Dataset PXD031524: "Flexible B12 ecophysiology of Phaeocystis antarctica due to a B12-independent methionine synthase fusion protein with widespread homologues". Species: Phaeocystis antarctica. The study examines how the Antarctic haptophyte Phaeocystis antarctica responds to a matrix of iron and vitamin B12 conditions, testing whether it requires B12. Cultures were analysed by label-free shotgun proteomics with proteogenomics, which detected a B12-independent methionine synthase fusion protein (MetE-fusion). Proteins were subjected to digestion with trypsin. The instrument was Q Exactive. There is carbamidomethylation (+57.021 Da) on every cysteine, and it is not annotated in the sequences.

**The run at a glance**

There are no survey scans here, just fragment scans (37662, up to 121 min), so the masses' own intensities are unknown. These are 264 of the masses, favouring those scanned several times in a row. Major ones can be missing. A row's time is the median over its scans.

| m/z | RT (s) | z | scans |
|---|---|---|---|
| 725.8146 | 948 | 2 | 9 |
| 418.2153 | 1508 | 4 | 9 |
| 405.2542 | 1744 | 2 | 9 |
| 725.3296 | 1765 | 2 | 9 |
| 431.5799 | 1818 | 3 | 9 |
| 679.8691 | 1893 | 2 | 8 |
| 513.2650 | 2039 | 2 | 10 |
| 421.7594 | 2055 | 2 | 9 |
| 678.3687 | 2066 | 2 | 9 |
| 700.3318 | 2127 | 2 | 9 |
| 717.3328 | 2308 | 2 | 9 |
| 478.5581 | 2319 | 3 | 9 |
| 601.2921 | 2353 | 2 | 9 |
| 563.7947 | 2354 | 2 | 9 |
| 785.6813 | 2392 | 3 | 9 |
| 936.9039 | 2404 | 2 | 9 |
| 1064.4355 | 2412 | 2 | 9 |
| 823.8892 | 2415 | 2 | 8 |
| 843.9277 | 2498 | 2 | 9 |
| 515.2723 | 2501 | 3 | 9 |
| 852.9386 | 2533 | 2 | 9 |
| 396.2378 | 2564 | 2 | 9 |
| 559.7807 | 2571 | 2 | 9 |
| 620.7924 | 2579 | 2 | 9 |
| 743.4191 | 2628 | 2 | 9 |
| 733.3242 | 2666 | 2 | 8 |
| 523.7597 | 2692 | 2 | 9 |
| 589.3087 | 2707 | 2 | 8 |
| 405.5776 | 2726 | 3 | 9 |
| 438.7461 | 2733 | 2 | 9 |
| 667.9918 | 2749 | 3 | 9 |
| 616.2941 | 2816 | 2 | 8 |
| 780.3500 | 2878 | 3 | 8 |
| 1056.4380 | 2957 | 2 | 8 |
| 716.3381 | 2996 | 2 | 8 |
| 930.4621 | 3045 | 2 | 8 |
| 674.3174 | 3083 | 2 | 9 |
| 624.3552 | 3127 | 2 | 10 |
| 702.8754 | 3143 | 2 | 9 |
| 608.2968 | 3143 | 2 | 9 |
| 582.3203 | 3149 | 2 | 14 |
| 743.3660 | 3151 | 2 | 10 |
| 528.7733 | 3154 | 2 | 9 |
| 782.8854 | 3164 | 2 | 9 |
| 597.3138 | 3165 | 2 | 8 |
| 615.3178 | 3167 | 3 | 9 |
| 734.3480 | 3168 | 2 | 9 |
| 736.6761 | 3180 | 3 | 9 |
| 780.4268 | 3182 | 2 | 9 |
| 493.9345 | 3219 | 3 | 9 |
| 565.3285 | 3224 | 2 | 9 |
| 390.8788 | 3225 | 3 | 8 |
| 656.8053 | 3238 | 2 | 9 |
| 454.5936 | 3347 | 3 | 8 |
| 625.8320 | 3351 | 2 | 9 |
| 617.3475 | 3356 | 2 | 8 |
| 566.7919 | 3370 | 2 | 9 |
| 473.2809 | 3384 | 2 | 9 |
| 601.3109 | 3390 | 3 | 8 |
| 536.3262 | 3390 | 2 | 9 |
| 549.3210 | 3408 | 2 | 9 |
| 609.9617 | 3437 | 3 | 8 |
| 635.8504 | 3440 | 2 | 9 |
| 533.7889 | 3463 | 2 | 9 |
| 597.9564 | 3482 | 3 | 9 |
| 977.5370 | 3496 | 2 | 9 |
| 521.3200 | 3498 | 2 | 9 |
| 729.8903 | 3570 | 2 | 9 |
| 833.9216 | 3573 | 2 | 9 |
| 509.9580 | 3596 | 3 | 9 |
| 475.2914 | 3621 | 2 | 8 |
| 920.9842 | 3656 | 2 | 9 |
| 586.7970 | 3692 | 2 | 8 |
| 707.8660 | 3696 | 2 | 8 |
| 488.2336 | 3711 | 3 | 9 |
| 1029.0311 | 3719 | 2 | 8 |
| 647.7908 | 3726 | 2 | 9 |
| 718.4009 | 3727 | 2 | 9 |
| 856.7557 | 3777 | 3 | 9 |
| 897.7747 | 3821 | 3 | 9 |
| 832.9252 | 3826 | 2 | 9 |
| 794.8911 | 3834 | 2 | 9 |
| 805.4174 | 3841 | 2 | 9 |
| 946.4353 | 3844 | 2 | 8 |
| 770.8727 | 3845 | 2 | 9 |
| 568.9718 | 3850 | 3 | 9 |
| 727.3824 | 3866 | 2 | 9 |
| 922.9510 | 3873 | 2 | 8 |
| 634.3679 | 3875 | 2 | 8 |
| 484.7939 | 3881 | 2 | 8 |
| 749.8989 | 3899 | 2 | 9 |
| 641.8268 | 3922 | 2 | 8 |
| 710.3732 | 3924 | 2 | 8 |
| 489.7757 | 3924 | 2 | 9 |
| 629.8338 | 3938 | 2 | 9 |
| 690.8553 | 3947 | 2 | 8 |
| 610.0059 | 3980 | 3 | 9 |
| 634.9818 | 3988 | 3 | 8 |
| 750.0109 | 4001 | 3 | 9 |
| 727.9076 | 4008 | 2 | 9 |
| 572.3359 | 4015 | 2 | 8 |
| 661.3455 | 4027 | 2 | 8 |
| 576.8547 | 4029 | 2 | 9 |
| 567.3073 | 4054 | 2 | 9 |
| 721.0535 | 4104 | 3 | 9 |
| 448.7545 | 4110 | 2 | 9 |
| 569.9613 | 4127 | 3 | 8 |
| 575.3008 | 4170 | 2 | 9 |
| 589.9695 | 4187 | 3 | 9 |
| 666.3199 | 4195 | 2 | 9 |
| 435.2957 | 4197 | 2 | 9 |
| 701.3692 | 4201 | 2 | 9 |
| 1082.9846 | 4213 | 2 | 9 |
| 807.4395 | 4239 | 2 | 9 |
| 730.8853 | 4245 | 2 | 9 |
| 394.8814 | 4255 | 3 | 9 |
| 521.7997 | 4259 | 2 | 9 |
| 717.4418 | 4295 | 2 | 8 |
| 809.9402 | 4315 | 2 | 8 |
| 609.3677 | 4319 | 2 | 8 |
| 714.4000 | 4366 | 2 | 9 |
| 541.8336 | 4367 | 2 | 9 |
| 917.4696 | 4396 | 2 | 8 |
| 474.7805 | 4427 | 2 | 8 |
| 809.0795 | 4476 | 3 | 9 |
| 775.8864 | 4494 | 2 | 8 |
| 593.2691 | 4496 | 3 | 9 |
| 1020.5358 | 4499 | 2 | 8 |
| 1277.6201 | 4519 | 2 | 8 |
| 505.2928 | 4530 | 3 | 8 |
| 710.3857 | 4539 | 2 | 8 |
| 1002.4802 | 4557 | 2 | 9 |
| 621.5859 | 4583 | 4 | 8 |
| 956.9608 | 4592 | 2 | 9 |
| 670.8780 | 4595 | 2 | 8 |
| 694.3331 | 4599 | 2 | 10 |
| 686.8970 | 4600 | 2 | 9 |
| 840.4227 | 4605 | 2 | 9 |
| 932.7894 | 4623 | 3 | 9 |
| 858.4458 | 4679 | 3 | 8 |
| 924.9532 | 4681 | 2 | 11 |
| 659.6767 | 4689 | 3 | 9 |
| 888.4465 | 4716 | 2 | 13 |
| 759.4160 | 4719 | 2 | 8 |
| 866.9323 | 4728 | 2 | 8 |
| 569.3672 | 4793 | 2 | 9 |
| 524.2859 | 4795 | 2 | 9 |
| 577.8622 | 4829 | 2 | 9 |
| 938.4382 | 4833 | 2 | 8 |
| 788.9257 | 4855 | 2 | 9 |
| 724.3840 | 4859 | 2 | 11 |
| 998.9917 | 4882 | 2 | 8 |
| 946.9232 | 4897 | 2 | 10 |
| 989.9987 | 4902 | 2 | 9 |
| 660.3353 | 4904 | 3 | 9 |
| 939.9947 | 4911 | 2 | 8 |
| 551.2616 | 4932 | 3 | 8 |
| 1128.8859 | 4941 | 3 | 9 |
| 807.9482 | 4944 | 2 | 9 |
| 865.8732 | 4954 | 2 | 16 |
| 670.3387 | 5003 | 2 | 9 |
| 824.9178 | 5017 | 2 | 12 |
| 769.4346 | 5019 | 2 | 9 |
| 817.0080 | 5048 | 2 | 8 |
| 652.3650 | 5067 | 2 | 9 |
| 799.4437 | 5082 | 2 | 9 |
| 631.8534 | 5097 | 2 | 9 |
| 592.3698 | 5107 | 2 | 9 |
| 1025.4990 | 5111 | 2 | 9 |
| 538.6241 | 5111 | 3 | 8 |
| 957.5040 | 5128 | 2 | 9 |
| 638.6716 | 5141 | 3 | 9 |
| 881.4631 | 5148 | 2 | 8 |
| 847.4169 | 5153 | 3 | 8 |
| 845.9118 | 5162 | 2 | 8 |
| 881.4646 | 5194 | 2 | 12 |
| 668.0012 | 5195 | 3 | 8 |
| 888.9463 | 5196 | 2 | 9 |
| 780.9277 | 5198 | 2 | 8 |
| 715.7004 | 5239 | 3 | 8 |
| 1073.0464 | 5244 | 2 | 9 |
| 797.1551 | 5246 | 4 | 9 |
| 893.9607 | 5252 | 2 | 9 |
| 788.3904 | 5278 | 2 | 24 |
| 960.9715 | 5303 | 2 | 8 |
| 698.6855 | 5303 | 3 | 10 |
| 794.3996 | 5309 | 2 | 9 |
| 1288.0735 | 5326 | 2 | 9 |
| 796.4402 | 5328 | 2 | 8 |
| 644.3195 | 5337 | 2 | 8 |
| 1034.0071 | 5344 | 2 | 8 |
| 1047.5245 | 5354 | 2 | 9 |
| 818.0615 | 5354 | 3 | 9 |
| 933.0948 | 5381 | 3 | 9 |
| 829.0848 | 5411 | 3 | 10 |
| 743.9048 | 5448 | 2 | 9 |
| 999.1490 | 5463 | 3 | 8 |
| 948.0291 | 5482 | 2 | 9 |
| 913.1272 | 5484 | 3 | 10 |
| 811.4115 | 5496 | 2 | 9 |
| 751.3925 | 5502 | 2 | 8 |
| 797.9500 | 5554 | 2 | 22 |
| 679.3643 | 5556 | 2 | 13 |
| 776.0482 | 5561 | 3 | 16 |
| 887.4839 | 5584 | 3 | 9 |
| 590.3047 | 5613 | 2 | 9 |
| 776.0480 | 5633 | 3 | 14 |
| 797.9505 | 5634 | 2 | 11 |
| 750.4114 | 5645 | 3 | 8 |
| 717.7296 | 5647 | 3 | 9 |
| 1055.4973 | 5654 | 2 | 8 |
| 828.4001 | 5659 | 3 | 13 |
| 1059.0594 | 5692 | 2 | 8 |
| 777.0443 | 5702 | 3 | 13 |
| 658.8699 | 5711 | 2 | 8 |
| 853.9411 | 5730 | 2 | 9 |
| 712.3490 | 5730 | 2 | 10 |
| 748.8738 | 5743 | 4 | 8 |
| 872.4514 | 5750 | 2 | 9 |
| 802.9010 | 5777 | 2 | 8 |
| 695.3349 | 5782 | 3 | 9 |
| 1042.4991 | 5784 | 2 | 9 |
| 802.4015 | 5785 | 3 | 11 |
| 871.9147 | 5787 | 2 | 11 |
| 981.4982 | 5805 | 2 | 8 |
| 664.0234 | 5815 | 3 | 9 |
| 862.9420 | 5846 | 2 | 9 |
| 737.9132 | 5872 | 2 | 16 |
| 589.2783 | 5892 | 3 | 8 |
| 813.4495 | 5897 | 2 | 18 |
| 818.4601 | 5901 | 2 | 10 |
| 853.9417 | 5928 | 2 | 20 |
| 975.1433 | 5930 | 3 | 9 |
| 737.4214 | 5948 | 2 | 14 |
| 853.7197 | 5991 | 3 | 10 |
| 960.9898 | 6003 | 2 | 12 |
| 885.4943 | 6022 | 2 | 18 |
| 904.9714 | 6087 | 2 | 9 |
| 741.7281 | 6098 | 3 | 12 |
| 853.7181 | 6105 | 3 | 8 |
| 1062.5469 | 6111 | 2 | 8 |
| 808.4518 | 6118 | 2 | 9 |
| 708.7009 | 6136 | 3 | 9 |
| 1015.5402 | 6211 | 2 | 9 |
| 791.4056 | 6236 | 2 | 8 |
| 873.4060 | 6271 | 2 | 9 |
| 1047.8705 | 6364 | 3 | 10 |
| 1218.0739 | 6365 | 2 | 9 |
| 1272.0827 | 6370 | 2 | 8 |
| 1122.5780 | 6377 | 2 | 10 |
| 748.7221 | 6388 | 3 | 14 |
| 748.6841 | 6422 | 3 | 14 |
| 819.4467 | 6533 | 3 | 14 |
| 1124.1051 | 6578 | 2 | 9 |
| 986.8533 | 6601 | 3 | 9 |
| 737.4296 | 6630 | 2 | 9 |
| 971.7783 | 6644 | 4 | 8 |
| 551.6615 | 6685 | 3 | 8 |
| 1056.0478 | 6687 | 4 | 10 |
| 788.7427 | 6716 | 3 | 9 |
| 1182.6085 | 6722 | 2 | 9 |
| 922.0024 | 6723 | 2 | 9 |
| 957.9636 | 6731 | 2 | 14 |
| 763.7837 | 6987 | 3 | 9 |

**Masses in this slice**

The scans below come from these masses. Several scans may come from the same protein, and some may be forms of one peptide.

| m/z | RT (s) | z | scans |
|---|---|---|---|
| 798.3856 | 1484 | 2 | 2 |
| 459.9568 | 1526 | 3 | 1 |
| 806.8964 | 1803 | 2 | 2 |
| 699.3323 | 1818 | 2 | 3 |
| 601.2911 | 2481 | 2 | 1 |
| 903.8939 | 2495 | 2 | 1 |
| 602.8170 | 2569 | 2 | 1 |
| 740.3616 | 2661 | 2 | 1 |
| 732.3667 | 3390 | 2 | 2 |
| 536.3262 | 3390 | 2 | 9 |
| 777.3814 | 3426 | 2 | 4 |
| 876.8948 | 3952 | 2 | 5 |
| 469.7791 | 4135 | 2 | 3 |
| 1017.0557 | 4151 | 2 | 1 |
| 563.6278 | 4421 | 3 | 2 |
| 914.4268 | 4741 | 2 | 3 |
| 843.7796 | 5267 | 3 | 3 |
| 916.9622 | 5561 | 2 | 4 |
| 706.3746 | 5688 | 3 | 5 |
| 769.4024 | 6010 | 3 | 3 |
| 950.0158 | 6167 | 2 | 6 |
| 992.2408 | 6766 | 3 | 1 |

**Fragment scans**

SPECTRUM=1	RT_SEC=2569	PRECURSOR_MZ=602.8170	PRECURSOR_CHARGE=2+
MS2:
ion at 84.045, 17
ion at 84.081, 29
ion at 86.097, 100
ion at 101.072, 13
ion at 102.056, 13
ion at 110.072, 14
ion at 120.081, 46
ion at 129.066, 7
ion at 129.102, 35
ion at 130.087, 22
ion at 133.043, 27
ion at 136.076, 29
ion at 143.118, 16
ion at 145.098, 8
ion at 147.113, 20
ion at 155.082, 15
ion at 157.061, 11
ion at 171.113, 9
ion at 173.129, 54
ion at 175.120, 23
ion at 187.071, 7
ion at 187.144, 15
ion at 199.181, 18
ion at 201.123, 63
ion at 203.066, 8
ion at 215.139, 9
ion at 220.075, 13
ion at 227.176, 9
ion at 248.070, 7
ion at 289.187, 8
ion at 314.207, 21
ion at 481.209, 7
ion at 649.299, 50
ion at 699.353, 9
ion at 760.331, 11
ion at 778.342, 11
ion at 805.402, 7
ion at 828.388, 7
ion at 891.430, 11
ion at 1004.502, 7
Suggested sequence: SLLLEPACSSK [0.99]
From: Myosin motor domain-containing protein (PANT1444_LOCUS8416, A0A7S0HLT6)
What each peak is:
147.11,y1 +K
481.21,y4 +CSS
649.30,y6 +PA
778.34,y7 +E
891.43,y8 +L
1004.50,y9 +L
201.12,b2 +SL
314.21,b3 +L
129.10,y1-H2O
130.09,y1-NH3
760.33,y7-H2O
173.13,a2
199.18,internal-LL-CO
220.08,internal-CS-CO
227.18,internal-LL
248.07,internal-CS
84.05,imm E-H2O
84.08,imm K-NH3
86.10,imm L/I
102.06,imm E
133.04,imm C(cam)

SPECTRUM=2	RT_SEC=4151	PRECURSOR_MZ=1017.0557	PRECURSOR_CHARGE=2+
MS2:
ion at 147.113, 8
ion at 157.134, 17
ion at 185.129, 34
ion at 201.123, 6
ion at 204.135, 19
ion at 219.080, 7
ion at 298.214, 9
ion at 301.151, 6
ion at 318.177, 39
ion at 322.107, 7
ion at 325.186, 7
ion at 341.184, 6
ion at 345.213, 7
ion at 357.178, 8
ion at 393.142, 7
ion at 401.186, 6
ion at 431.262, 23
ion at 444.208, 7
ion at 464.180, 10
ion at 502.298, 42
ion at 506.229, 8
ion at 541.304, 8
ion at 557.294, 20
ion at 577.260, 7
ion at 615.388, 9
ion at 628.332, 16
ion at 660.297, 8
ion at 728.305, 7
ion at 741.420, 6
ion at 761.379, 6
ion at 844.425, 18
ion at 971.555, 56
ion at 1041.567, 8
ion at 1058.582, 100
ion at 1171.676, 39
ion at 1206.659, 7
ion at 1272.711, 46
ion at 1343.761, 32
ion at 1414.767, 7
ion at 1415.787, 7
Suggested sequence: AILSSM[+15.9949]AATISPTSAIALNGK [0.99]
From: AMP-dependent synthetase/ligase domain-containing protein (PANT1444_LOCUS4087, A0A7S0E8W3)
What each peak is:
147.11,y1 +K
204.14,y2 +G
318.18,y3 +N
431.26,y4 +L
502.30,y5 +A
615.39,y6 +I
971.56,y10
1058.58,y11 +S
1171.68,y12 +I
1272.71,y13 +T
1343.76,y14 +A
1414.77,y15 +A
185.13,b2 +AI
298.21,b3 +L
761.38,b8
301.15,y3-NH3
1041.57,y11-NH3
844.43,b9-H2O
157.13,a2
201.12,internal-LS
219.08,internal-M[+15.9949]A
322.11,internal-SSM[+15.9949]
357.18,internal-PTSA
393.14,internal-SSM[+15.9949]A

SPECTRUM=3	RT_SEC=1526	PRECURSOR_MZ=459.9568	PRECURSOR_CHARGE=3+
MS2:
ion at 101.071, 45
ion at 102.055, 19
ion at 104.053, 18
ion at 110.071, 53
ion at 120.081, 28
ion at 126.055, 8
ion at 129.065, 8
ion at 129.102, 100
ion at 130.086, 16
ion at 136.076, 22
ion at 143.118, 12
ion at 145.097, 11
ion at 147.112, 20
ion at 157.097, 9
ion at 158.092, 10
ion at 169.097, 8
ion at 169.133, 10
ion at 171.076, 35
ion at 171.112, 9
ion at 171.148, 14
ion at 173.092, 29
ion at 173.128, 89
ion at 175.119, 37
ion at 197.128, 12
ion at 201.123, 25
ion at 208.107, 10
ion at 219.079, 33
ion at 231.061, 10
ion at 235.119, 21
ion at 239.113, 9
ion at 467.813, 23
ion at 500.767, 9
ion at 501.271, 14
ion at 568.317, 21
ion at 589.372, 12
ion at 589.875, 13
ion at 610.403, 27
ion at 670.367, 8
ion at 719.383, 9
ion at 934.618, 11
Suggested sequence: TVTAAPVKPLRPK [0.90]
From: RRM domain-containing protein (PANT1444_LOCUS18554, A0A7S0ND29)
What each peak is:
147.11,y1 +K
610.40,y5
934.62,y8 +PVK
467.81,y8^2
589.37,y11^2 +TAA
201.12,b2 +TV
129.10,y1-H2O
130.09,y1-NH3
173.13,a2
589.88,y11^2 M+1

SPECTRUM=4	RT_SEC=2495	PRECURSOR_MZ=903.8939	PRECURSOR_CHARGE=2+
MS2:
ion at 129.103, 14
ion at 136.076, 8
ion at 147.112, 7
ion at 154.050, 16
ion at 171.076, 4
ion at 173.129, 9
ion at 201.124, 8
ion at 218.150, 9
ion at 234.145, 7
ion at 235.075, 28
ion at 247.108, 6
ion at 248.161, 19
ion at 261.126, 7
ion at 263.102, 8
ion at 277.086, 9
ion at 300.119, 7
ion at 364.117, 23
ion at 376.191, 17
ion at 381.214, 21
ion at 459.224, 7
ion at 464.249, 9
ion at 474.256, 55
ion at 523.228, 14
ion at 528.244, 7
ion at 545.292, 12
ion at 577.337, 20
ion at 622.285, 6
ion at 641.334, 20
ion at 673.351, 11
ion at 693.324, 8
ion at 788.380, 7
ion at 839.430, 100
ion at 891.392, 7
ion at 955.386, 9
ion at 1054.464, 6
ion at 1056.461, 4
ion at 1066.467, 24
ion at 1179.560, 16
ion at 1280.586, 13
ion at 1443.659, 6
Suggested sequence: SM[+15.9949]EYTLYDDGAAPETK [0.99]
From: Myosin motor domain-containing protein (PANT1444_LOCUS8416, A0A7S0HLT6)
What each peak is:
147.11,y1 +K
248.16,y2 +T
474.26,y4 +PE
545.29,y5 +A
673.35,y7 +GA
788.38,y8 +D
1066.47,y10 +YD
1179.56,y11 +L
1443.66,y13 +YT
235.08,b2 +SM[+15.9949]
364.12,b3 +E
129.10,y1-H2O
171.08,b2-CH4SO
300.12,b3-CH4SO
136.08,imm Y

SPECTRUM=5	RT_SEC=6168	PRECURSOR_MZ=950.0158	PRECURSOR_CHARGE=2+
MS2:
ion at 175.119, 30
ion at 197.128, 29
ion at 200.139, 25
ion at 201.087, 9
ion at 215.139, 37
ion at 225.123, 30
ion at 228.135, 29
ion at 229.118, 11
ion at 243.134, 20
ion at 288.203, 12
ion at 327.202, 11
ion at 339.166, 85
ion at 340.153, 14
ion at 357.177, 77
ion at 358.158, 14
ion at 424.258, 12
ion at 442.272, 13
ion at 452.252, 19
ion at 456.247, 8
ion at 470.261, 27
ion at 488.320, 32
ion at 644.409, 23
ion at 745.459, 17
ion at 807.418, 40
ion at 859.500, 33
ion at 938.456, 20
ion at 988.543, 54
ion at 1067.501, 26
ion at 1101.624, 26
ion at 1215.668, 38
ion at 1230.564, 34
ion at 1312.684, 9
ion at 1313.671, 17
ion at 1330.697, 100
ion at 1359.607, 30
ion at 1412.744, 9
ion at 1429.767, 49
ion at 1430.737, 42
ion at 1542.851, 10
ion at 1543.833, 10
Suggested sequence: EINLVDNLENTGVSLIR [0.99]
From: Chaperonin GroEL (groEL, G9FI54)
What each peak is:
175.12,y1 +R
288.20,y2 +I
488.32,y4 +SL
644.41,y6 +GV
745.46,y7 +T
859.50,y8 +N
988.54,y9 +E
1101.62,y10 +L
1215.67,y11 +N
1330.70,y12 +D
1429.77,y13 +V
1542.85,y14 +L
243.13,b2 +EI
357.18,b3 +N
470.26,b4 +L
1312.68,y12-H2O
1313.67,y12-NH3
1412.74,y13-NH3
225.12,b2-H2O
339.17,b3-H2O
340.15,b3-NH3
452.25,b4-H2O
215.14,a2
200.14,internal-IN-CO
228.14,internal-IN
327.20,internal-NLV

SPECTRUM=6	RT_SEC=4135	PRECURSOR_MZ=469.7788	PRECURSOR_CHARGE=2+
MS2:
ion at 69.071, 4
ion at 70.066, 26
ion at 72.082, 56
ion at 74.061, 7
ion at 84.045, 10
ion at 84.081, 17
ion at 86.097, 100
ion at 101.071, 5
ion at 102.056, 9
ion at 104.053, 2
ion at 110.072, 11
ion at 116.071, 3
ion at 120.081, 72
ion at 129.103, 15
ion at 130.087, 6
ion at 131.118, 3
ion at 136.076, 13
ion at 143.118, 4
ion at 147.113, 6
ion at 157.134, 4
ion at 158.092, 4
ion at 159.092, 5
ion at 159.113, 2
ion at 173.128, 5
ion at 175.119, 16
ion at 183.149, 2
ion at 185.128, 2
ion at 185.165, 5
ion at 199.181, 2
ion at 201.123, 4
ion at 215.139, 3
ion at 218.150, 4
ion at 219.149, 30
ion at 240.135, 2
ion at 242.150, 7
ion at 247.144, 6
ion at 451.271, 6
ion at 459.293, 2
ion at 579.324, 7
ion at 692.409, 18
Suggested sequence: FVLQYLR [0.98]
From: Myosin motor domain-containing protein (PANT1444_LOCUS8416, A0A7S0HLT6)
What each peak is:
175.12,y1 +R
451.27,y3 +YL
579.32,y4 +Q
692.41,y5 +L
247.14,b2 +FV
158.09,y1-NH3
219.15,a2
242.15,internal-LQ
72.08,imm V
84.05,imm Q-NH3
86.10,imm L/I
101.07,imm Q
120.08,imm F
136.08,imm Y

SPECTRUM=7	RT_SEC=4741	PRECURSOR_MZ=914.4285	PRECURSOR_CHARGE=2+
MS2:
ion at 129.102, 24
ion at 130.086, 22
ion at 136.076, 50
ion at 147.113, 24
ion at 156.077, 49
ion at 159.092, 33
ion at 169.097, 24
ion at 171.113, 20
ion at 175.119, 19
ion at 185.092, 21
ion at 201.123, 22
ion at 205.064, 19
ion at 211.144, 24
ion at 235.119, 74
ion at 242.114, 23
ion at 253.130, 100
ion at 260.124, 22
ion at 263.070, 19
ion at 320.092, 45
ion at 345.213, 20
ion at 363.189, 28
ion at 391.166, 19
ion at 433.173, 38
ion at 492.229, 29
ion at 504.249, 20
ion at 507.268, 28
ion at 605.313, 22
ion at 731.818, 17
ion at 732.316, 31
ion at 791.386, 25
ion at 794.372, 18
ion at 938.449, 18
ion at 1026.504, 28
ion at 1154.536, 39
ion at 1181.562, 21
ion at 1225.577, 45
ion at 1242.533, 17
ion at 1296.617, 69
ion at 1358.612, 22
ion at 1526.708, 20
Suggested sequence: WNPASNMYQLDFQGR picked at isotope +1 [0.50] or WN[+0.9840]PASNMYQLDFQGR [0.05]
From: Myosin motor domain-containing protein (PANT1444_LOCUS8416, A0A7S0HLT6), if the peptide is right
What each peak is (first sequence):
175.12,y1 +R
507.27,y4 +FQG
1026.50,y8
1358.61,y11 +SNM
1526.71,y13 +PA
136.08,imm Y
159.09,imm W

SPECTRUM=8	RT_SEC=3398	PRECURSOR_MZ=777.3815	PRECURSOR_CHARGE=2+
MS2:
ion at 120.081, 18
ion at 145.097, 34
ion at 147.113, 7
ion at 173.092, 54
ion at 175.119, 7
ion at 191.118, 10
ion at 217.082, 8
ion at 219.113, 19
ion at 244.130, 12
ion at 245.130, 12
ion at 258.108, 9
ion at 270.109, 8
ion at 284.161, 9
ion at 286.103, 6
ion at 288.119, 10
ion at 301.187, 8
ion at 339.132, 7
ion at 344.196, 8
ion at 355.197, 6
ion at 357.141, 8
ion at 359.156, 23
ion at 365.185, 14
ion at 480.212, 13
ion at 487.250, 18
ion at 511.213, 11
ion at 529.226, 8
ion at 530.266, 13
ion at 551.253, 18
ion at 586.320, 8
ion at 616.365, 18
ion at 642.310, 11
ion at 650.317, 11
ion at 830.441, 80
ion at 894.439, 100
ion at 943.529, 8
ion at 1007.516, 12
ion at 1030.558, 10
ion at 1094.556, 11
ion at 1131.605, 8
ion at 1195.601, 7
Suggested sequence: unidentified

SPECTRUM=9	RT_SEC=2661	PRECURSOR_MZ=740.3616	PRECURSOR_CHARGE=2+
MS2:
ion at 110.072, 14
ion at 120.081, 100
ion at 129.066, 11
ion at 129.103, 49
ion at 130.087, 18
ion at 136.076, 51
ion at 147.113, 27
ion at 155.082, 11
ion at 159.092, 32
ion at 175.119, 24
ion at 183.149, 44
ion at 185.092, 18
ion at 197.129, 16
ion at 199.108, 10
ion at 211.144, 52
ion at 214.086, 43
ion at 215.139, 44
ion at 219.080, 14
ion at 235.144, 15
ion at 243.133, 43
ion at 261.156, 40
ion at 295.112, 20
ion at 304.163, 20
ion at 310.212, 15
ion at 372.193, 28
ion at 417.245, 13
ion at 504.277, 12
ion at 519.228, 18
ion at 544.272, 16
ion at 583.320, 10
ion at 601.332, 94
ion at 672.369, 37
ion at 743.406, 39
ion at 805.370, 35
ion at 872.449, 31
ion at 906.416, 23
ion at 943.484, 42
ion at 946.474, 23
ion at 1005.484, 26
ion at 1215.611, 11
Suggested sequence: ELFM[+15.9949]AEAAPSGVGGK [0.99]
From: Myosin motor domain-containing protein (PANT1444_LOCUS8416, A0A7S0HLT6)
What each peak is:
147.11,y1 +K
261.16,y3 +GG
417.25,y5 +GV
504.28,y6 +S
601.33,y7 +P
672.37,y8 +A
743.41,y9 +A
872.45,y10 +E
943.48,y11 +A
243.13,b2 +EL
129.10,y1-H2O
130.09,y1-NH3
583.32,y7-H2O
372.19,b3-H2O
519.23,b4-H2O
215.14,a2
185.09,internal-PS
219.08,internal-M[+15.9949]A
295.11,internal-FM[+15.9949]
120.08,imm F

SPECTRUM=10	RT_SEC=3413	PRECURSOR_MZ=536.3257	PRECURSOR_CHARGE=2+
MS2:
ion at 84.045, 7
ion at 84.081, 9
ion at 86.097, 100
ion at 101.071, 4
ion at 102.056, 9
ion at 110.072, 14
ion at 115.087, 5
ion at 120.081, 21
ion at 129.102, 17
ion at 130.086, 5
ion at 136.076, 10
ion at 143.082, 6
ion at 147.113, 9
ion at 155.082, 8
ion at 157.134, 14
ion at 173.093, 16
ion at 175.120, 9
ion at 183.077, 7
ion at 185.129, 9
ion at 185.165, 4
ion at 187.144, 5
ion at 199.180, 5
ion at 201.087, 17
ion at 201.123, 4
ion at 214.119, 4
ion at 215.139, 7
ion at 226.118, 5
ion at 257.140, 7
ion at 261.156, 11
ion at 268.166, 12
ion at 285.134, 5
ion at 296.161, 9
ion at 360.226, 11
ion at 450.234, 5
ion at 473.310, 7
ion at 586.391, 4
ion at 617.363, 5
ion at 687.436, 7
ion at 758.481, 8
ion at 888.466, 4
Suggested sequence: EALATLIVNK [0.99]
From: Chaperonin GroEL (groEL, G9FI54)
What each peak is:
147.11,y1 +K
261.16,y2 +N
360.23,y3 +V
473.31,y4 +I
586.39,y5 +L
687.44,y6 +T
758.48,y7 +A
201.09,b2 +EA
129.10,y1-H2O
130.09,y1-NH3
183.08,b2-H2O
296.16,b3-H2O
102.06,a1
173.09,a2
157.13,internal-AL-CO
185.13,internal-AL
187.14,internal-TL-CO
214.12,internal-VN
215.14,internal-TL
84.05,imm E-H2O
84.08,imm K-NH3
86.10,imm L/I

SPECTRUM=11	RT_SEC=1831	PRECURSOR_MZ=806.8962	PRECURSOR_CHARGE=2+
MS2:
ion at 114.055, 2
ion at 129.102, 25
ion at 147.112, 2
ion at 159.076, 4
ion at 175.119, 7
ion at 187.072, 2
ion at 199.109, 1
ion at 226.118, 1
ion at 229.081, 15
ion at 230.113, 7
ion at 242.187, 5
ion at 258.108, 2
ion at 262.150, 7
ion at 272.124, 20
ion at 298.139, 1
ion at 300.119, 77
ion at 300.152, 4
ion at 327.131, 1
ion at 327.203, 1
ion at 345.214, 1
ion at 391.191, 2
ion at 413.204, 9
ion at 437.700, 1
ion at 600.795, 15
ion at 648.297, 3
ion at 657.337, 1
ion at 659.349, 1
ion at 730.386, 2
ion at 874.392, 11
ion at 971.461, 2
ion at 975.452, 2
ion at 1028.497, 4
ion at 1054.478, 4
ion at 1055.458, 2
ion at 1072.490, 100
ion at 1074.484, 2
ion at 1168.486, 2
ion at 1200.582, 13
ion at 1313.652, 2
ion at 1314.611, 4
Suggested sequence: [+42.0106]-ADALKPTPEQEESR [0.99]
From: NADH-cytochrome b5 reductase (PANT1444_LOCUS8937, A0A7S0EJI5)
What each peak is:
175.12,y1 +R
262.15,y2 +S
391.19,y3 +E
648.30,y5 +QE
874.39,y7 +PE
437.70,y7^2
975.45,y8 +T
1072.49,y9 +P
1200.58,y10 +K
600.80,y10^2
1313.65,y11 +L
657.34,y11^2
114.06,b1 +[+42.0106]-A
229.08,b2 +D
300.12,b3 +A
413.20,b4 +L
1054.48,y9-H2O
1055.46,y9-NH3
272.12,a3
159.08,internal-DA-CO
187.07,internal-DA
199.11,internal-PT
230.11,internal-EQ-CO
242.19,internal-LK
258.11,internal-EQ
327.20,internal-KPT

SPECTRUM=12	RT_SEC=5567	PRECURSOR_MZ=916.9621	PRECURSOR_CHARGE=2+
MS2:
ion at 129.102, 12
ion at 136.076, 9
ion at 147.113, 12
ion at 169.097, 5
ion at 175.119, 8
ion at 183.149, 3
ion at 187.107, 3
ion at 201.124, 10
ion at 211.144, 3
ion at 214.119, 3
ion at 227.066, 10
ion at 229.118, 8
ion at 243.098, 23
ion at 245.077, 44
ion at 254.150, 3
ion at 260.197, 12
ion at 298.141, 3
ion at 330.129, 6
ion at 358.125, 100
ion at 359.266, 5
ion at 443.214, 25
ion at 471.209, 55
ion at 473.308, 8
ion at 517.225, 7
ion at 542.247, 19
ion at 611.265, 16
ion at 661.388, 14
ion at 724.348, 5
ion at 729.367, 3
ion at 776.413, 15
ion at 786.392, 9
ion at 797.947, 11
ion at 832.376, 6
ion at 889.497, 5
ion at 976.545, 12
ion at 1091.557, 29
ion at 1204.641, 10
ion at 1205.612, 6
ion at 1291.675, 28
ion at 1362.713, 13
Suggested sequence: [+42.0106]-AEDLASLDSIDSTNVLK [0.99]
From: Myosin motor domain-containing protein (PANT1444_LOCUS8416, A0A7S0HLT6)
What each peak is:
147.11,y1 +K
260.20,y2 +L
359.27,y3 +V
473.31,y4 +N
661.39,y6 +ST
776.41,y7 +D
889.50,y8 +I
1091.56,y10 +DS
1204.64,y11 +L
1291.68,y12 +S
1362.71,y13 +A
243.10,b2 +[+42.0106]-AE
358.13,b3 +D
471.21,b4 +L
542.25,b5 +A
129.10,y1-H2O
611.27,b6-H2O
724.35,b7-H2O
330.13,a3
443.21,a4
201.12,internal-SL
214.12,internal-NV
227.07,internal-ED-H2O
229.12,internal-DL
245.08,internal-ED

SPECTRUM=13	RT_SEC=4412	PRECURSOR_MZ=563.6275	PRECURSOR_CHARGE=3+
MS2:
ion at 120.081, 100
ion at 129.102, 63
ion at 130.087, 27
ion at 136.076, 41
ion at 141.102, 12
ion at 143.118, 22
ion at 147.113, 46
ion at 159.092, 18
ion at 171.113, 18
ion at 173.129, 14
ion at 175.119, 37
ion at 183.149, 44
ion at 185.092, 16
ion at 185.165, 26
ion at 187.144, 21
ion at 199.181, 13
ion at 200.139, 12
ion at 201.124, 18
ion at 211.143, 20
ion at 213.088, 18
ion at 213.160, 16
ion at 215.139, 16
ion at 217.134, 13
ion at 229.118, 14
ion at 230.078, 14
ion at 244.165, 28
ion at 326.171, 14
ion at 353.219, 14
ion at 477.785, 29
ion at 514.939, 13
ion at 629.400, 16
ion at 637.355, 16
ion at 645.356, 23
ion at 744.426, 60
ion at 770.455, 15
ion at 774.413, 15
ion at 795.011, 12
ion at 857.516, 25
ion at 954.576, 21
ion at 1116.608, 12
Suggested sequence: FPDGGVLTQHFETLK [0.90]
From: NADH-cytochrome b5 reductase (PANT1444_LOCUS8937, A0A7S0EJI5)
What each peak is:
147.11,y1 +K
637.36,y5
774.41,y6 +H
1116.61,y9 +LTQ
129.10,y1-H2O
130.09,y1-NH3
217.13,a2
230.08,internal-DGG
120.08,imm F

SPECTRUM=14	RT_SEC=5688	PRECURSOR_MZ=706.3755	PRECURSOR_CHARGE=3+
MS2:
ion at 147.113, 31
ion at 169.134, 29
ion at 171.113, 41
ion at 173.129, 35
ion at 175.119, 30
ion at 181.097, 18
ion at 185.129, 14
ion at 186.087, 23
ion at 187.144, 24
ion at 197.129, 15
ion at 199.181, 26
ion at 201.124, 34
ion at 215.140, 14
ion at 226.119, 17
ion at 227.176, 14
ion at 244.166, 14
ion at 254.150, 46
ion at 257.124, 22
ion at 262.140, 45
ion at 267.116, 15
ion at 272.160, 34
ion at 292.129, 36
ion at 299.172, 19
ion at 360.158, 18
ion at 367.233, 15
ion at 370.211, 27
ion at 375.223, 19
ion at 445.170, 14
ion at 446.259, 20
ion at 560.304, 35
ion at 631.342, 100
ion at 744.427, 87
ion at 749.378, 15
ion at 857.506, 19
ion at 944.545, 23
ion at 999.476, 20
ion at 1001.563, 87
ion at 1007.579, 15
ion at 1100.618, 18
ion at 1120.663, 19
Suggested sequence: VATISAGNDTSVGSLIANAIDK [0.99]
From: Chaperonin GroEL (groEL, G9FI54)
What each peak is:
147.11,y1 +K
262.14,y2 +D
375.22,y3 +I
446.26,y4 +A
560.30,y5 +N
631.34,y6 +A
744.43,y7 +I
857.51,y8 +L
944.55,y9 +S
1001.56,y10 +G
1100.62,y11 +V
171.11,b2 +VA
272.16,b3 +T
254.15,b3-H2O
367.23,b4-H2O
999.48,b11-H2O
244.17,a3
173.13,internal-IS-CO
185.13,internal-IA
186.09,internal-AN
187.14,internal-TI-CO
197.13,internal-TI-H2O
199.18,internal-LI-CO
201.12,internal-IS
215.14,internal-TI
227.18,internal-LI
257.12,internal-ANA
299.17,internal-IAN
370.21,internal-IANA

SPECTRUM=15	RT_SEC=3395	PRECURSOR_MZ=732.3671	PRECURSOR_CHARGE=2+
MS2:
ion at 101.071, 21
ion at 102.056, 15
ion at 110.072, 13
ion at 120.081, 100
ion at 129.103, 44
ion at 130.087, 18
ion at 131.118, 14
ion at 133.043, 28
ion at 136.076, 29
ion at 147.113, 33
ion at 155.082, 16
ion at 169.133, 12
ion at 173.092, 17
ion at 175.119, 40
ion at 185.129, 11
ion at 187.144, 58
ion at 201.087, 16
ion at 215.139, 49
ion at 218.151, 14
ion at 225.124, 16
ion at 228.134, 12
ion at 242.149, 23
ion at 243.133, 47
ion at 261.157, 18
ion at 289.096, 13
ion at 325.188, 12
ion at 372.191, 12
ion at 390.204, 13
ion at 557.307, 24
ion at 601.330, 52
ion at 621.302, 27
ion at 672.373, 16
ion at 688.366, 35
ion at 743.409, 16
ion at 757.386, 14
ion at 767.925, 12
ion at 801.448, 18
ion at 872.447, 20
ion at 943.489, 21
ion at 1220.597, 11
Against scan 9, the neutral mass is about 15.99 Da lighter. Recurring here: scan 9's b2, y1, y3, y7, y8, y9, y10 and y11.
Suggested sequence: ELFMAEAAPSGVGGK [0.99]
From: Myosin motor domain-containing protein (PANT1444_LOCUS8416, A0A7S0HLT6)
What each peak is:
147.11,y1 +K
261.16,y3 +GG
601.33,y7
672.37,y8 +A
743.41,y9 +A
872.45,y10 +E
943.49,y11 +A
243.13,b2 +EL
390.20,b3 +F
129.10,y1-H2O
130.09,y1-NH3
225.12,b2-H2O
372.19,b3-H2O
102.06,a1
215.14,a2
173.09,internal-AE-CO
201.09,internal-AE
120.08,imm F

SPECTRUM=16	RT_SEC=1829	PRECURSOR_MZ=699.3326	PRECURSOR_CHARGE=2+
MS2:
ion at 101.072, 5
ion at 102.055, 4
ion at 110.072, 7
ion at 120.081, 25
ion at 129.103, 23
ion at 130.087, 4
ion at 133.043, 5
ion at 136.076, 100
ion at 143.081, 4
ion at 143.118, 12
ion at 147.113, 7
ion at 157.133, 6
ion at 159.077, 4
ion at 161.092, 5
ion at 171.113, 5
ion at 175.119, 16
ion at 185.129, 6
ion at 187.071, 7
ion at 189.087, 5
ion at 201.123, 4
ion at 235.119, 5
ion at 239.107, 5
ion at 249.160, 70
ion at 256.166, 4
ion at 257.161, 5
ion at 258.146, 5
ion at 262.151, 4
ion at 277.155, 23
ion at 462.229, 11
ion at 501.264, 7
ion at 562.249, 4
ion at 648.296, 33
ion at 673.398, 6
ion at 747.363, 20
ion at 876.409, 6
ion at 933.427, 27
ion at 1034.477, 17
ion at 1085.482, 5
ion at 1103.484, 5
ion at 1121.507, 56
Suggested sequence: YLSTGEVGEASER [0.99]
From: Myosin motor domain-containing protein (PANT1444_LOCUS8416, A0A7S0HLT6)
What each peak is:
175.12,y1 +R
462.23,y4 +ASE
648.30,y6 +GE
747.36,y7 +V
876.41,y8 +E
933.43,y9 +G
1034.48,y10 +T
1121.51,y11 +S
277.16,b2 +YL
249.16,a2
159.08,internal-TG
161.09,internal-ST-CO
187.07,internal-GE
189.09,internal-ST
201.12,internal-LS
102.06,imm E
136.08,imm Y

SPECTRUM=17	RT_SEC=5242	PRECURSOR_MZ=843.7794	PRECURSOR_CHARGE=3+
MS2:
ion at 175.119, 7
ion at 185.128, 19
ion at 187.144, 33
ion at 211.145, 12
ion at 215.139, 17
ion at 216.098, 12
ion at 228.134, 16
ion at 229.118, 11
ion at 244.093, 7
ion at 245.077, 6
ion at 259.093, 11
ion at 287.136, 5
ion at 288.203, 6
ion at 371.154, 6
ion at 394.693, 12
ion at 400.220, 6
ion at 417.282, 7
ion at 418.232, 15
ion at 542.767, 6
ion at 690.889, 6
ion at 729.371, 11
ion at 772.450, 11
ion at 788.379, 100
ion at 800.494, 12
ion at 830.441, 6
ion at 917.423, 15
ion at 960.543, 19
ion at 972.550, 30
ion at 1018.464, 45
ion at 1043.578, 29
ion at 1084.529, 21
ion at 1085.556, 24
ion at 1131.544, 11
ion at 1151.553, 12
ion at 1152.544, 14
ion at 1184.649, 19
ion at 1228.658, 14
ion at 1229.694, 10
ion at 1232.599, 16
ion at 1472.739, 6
Suggested sequence: IASQLTDLKDVITITEPSADAAEK [0.90]
From: AMP-dependent synthetase/ligase domain-containing protein (PANT1444_LOCUS4087, A0A7S0E8W3)
What each peak is:
418.23,y4
788.38,y8
394.69,y8^2
917.42,y9 +E
1018.46,y10 +T
1131.54,y11 +I
1232.60,y12 +T
185.13,b2 +IA
400.22,b4 +SQ
729.37,b7 +LTD
1184.65,b11
690.89,b13-H2O^2
187.14,internal-LT-CO
215.14,internal-LT
216.10,internal-SQ
229.12,internal-DL
287.14,internal-ASQ
371.15,internal-PSAD

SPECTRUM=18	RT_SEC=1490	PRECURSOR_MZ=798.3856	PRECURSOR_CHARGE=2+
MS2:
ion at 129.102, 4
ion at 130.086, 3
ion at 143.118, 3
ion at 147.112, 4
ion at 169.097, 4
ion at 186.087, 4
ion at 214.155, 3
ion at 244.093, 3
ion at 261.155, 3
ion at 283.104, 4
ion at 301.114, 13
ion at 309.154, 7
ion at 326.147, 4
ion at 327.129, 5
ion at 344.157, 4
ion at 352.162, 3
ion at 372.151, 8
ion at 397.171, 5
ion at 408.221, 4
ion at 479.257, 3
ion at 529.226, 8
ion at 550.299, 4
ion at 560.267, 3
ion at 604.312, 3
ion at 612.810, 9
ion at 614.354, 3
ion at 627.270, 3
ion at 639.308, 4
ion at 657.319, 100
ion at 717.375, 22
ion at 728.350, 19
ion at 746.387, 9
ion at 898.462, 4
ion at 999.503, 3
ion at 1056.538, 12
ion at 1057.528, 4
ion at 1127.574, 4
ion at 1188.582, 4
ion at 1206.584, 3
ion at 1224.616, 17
Suggested sequence: GGADAPAGTVAAPPSDGGK [0.99]
From: Myosin motor domain-containing protein (PANT1444_LOCUS8416, A0A7S0HLT6)
What each peak is:
147.11,y1 +K
261.16,y3 +GG
560.27,y6 +PSD
657.32,y7 +P
728.35,y8 +A
898.46,y10 +VA
999.50,y11 +T
1056.54,y12 +G
1127.57,y13 +A
1224.62,y14 +P
612.81,y14^2
186.09,b3 +GGA
301.11,b4 +D
372.15,b5 +A
129.10,y1-H2O
130.09,y1-NH3
639.31,y7-H2O
283.10,b4-H2O
344.16,a5
169.10,internal-AP
244.09,internal-GAD
397.17,internal-PPSD

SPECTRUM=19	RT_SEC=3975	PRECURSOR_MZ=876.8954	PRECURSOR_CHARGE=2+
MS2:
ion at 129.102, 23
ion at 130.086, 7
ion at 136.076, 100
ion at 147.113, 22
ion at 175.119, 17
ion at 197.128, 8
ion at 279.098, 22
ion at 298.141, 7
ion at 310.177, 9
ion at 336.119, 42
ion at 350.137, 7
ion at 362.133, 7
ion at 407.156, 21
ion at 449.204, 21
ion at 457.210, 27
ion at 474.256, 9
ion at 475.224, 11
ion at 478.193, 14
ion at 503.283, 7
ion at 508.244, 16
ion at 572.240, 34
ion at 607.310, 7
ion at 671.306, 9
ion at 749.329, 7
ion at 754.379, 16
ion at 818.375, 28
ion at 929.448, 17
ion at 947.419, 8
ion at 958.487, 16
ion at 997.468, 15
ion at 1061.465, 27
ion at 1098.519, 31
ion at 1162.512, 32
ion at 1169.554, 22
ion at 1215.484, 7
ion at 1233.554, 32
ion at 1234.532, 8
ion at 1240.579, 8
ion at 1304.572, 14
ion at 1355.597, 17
Suggested sequence: IGYDAATNEFVDM[+15.9949]YK [0.99]
From: Chaperonin GroEL (groEL, G9FI54)
What each peak is:
147.11,y1 +K
310.18,y2 +Y
457.21,y3 +M[+15.9949]
572.24,y4 +D
671.31,y5 +V
818.38,y6 +F
947.42,y7 +E
1061.47,y8 +N
1162.51,y9 +T
1233.55,y10 +A
1304.57,y11 +A
449.20,b4
129.10,y1-H2O
130.09,y1-NH3
508.24,y4-CH4SO
607.31,y5-CH4SO
754.38,y6-CH4SO
997.47,y8-CH4SO
1098.52,y9-CH4SO
1169.55,y10-CH4SO
1240.58,y11-CH4SO
279.10,internal-YD
336.12,internal-GYD
350.14,internal-YDA
407.16,internal-GYDA
136.08,imm Y

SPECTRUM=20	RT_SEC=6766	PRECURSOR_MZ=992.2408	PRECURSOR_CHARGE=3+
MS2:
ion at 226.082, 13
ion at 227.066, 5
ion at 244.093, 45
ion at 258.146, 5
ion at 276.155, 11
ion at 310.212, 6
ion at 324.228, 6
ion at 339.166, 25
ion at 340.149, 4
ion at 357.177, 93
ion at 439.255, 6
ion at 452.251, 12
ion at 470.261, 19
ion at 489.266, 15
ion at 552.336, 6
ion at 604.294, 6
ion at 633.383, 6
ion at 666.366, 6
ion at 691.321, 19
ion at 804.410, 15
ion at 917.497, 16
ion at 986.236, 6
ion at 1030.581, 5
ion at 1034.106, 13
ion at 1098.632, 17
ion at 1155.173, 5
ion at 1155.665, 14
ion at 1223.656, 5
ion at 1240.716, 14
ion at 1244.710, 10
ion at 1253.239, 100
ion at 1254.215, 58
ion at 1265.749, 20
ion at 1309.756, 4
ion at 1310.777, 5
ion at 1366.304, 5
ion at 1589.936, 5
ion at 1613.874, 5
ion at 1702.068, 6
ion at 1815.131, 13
Suggested sequence: QDLLPVLELVTK[+42.0470]TNQPLLIISDNVEK [0.80]
From: Chaperonin GroEL (groEL, G9FI54), if the peptide is right
What each peak is:
276.16,y2 +EK
489.27,y4 +NV
604.29,y5 +D
691.32,y6 +S
804.41,y7 +I
917.50,y8 +I
1030.58,y9 +L
1240.72,y11 +PL
1034.11,y18^2
1098.63,y19^2 +E
1155.17,y20^2 +L
1253.24,y22^2 +PV
1309.76,y23^2 +L
1366.30,y24^2 +L
244.09,b2 +QD
357.18,b3 +L
470.26,b4 +L
258.15,y2-H2O
1244.71,y22-NH3^2
226.08,b2-H2O
227.07,b2-NH3
339.17,b3-H2O
340.15,b3-NH3
452.25,b4-H2O
1589.94,b14-NH3
986.24,prec-H2O^3
310.21,internal-LPV
324.23,internal-LLP
439.26,internal-DLLP
552.34,internal-PVLEL
1155.67,y20^2 M+1

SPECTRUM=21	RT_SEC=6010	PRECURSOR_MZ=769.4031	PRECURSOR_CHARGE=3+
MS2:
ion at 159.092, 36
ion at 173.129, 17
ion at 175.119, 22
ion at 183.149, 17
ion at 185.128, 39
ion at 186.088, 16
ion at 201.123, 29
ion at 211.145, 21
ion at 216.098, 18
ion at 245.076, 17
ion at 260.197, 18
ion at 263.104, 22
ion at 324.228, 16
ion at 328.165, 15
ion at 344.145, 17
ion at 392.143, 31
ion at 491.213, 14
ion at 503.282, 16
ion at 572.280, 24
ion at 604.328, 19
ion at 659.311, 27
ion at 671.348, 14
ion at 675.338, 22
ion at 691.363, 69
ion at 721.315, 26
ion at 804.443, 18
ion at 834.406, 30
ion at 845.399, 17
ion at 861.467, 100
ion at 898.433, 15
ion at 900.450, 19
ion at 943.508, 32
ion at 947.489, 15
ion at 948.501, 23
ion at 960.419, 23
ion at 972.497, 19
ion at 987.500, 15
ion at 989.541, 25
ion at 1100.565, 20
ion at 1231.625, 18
Suggested sequence: ALFDEVVTSLNQQGISTNELK [0.99]
From: Myosin motor domain-containing protein (PANT1444_LOCUS8416, A0A7S0HLT6)
What each peak is:
260.20,y2 +LK
503.28,y4 +NE
604.33,y5 +T
691.36,y6 +S
804.44,y7 +I
861.47,y8 +G
1231.63,y11 +NQQ
185.13,b2 +AL
675.34,b6
972.50,y9-NH3
1100.57,y10-NH3
344.15,internal-DEV
392.14,internal-FDE
491.21,internal-FDEV

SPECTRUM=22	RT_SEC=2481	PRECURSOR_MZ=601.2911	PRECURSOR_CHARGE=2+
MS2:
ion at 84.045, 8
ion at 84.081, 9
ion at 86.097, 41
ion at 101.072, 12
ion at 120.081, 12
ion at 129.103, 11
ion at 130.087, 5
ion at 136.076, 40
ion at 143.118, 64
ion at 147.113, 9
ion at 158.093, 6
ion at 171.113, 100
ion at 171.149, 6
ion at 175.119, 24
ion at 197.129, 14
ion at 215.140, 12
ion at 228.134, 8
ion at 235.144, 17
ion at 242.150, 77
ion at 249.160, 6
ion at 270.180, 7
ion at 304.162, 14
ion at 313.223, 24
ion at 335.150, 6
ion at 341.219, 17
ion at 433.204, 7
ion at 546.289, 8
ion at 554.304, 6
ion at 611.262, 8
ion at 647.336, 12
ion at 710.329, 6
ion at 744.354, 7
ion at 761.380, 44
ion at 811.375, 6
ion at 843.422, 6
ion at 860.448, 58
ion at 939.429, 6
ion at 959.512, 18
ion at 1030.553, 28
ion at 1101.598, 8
Suggested sequence: YVQTVFECR [0.99]
From: AMP-dependent synthetase/ligase domain-containing protein (PANT1444_LOCUS4087, A0A7S0E8W3)
What each peak is:
175.12,y1 +R
335.15,y2 +C
611.26,y4 +FE
710.33,y5 +V
811.38,y6 +T
939.43,y7 +Q
158.09,y1-NH3
235.14,a2
84.05,imm E-H2O
101.07,imm Q
120.08,imm F
136.08,imm Y

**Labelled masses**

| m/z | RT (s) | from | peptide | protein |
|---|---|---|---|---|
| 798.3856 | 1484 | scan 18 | GGADAPAGTVAAPPSDGGK | Myosin motor domain-containing protein (A0A7S0HLT6) |
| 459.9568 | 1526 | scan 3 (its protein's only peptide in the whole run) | TVTAAPVKPLRPK | RRM domain-containing protein (A0A7S0ND29) (rests on one peptide) |
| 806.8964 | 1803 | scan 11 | [+42.0106]-ADALKPTPEQEESR | NADH-cytochrome b5 reductase (A0A7S0EJI5) |
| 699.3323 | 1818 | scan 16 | YLSTGEVGEASER | Myosin motor domain-containing protein (A0A7S0HLT6) |
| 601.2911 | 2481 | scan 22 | YVQTVFECR | AMP-dependent synthetase/ligase domain-containing protein (A0A7S0E8W3) |
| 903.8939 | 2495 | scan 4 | SM[+15.9949]EYTLYDDGAAPETK | Myosin motor domain-containing protein (A0A7S0HLT6) |
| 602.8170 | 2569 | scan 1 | SLLLEPACSSK | Myosin motor domain-containing protein (A0A7S0HLT6) |
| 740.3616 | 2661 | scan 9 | ELFM[+15.9949]AEAAPSGVGGK | Myosin motor domain-containing protein (A0A7S0HLT6) |
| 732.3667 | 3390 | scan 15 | ELFMAEAAPSGVGGK | Myosin motor domain-containing protein (A0A7S0HLT6) |
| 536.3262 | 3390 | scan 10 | EALATLIVNK | groEL |
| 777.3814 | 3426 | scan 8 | no label | - |
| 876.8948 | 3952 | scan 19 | IGYDAATNEFVDM[+15.9949]YK | groEL |
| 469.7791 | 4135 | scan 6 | FVLQYLR | Myosin motor domain-containing protein (A0A7S0HLT6) |
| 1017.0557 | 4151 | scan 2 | AILSSM[+15.9949]AATISPTSAIALNGK | AMP-dependent synthetase/ligase domain-containing protein (A0A7S0E8W3) |
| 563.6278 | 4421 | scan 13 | FPDGGVLTQHFETLK | NADH-cytochrome b5 reductase (A0A7S0EJI5) |
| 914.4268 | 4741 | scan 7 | WNPASNMYQLDFQGR picked at isotope +1 (uncertain) | Myosin motor domain-containing protein (A0A7S0HLT6), if the peptide is right |
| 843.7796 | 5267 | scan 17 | IASQLTDLKDVITITEPSADAAEK | AMP-dependent synthetase/ligase domain-containing protein (A0A7S0E8W3) |
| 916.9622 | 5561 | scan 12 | [+42.0106]-AEDLASLDSIDSTNVLK | Myosin motor domain-containing protein (A0A7S0HLT6) |
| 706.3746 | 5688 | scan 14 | VATISAGNDTSVGSLIANAIDK | groEL |
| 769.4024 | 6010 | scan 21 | ALFDEVVTSLNQQGISTNELK | Myosin motor domain-containing protein (A0A7S0HLT6) |
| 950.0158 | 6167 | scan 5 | EINLVDNLENTGVSLIR | groEL |
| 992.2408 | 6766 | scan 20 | QDLLPVLELVTK[+42.0470]TNQPLLIISDNVEK (uncertain) | groEL, if the peptide is right |

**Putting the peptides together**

- Scans 1, 4, 6, 9, 12, 15, 16, 18 and 21: 8 peptides of Myosin motor domain-containing protein (PANT1444_LOCUS8416, A0A7S0HLT6). These scans cover residues 2-18, 106-112, 220-232, 237-257, 531-545, 1066-1084, 1107-1117 and 1194-1209 of its 1358 residues. Scan 7 may belong here too.
- Scans 2, 17 and 22: 3 peptides of AMP-dependent synthetase/ligase domain-containing protein (PANT1444_LOCUS4087, A0A7S0E8W3). These scans cover residues 183-206, 261-281 and 436-444 of its 574 residues.
- Scans 5, 10, 14 and 19: 4 peptides of Chaperonin GroEL (groEL, G9FI54). These scans cover residues 59-75, 147-168, 258-267 and 478-492 of its 530 residues. Scan 20 may belong here too.
- Scans 11 and 13: 2 peptides of NADH-cytochrome b5 reductase (PANT1444_LOCUS8937, A0A7S0EJI5). These scans cover residues 2-15 and 156-170 of its 338 residues.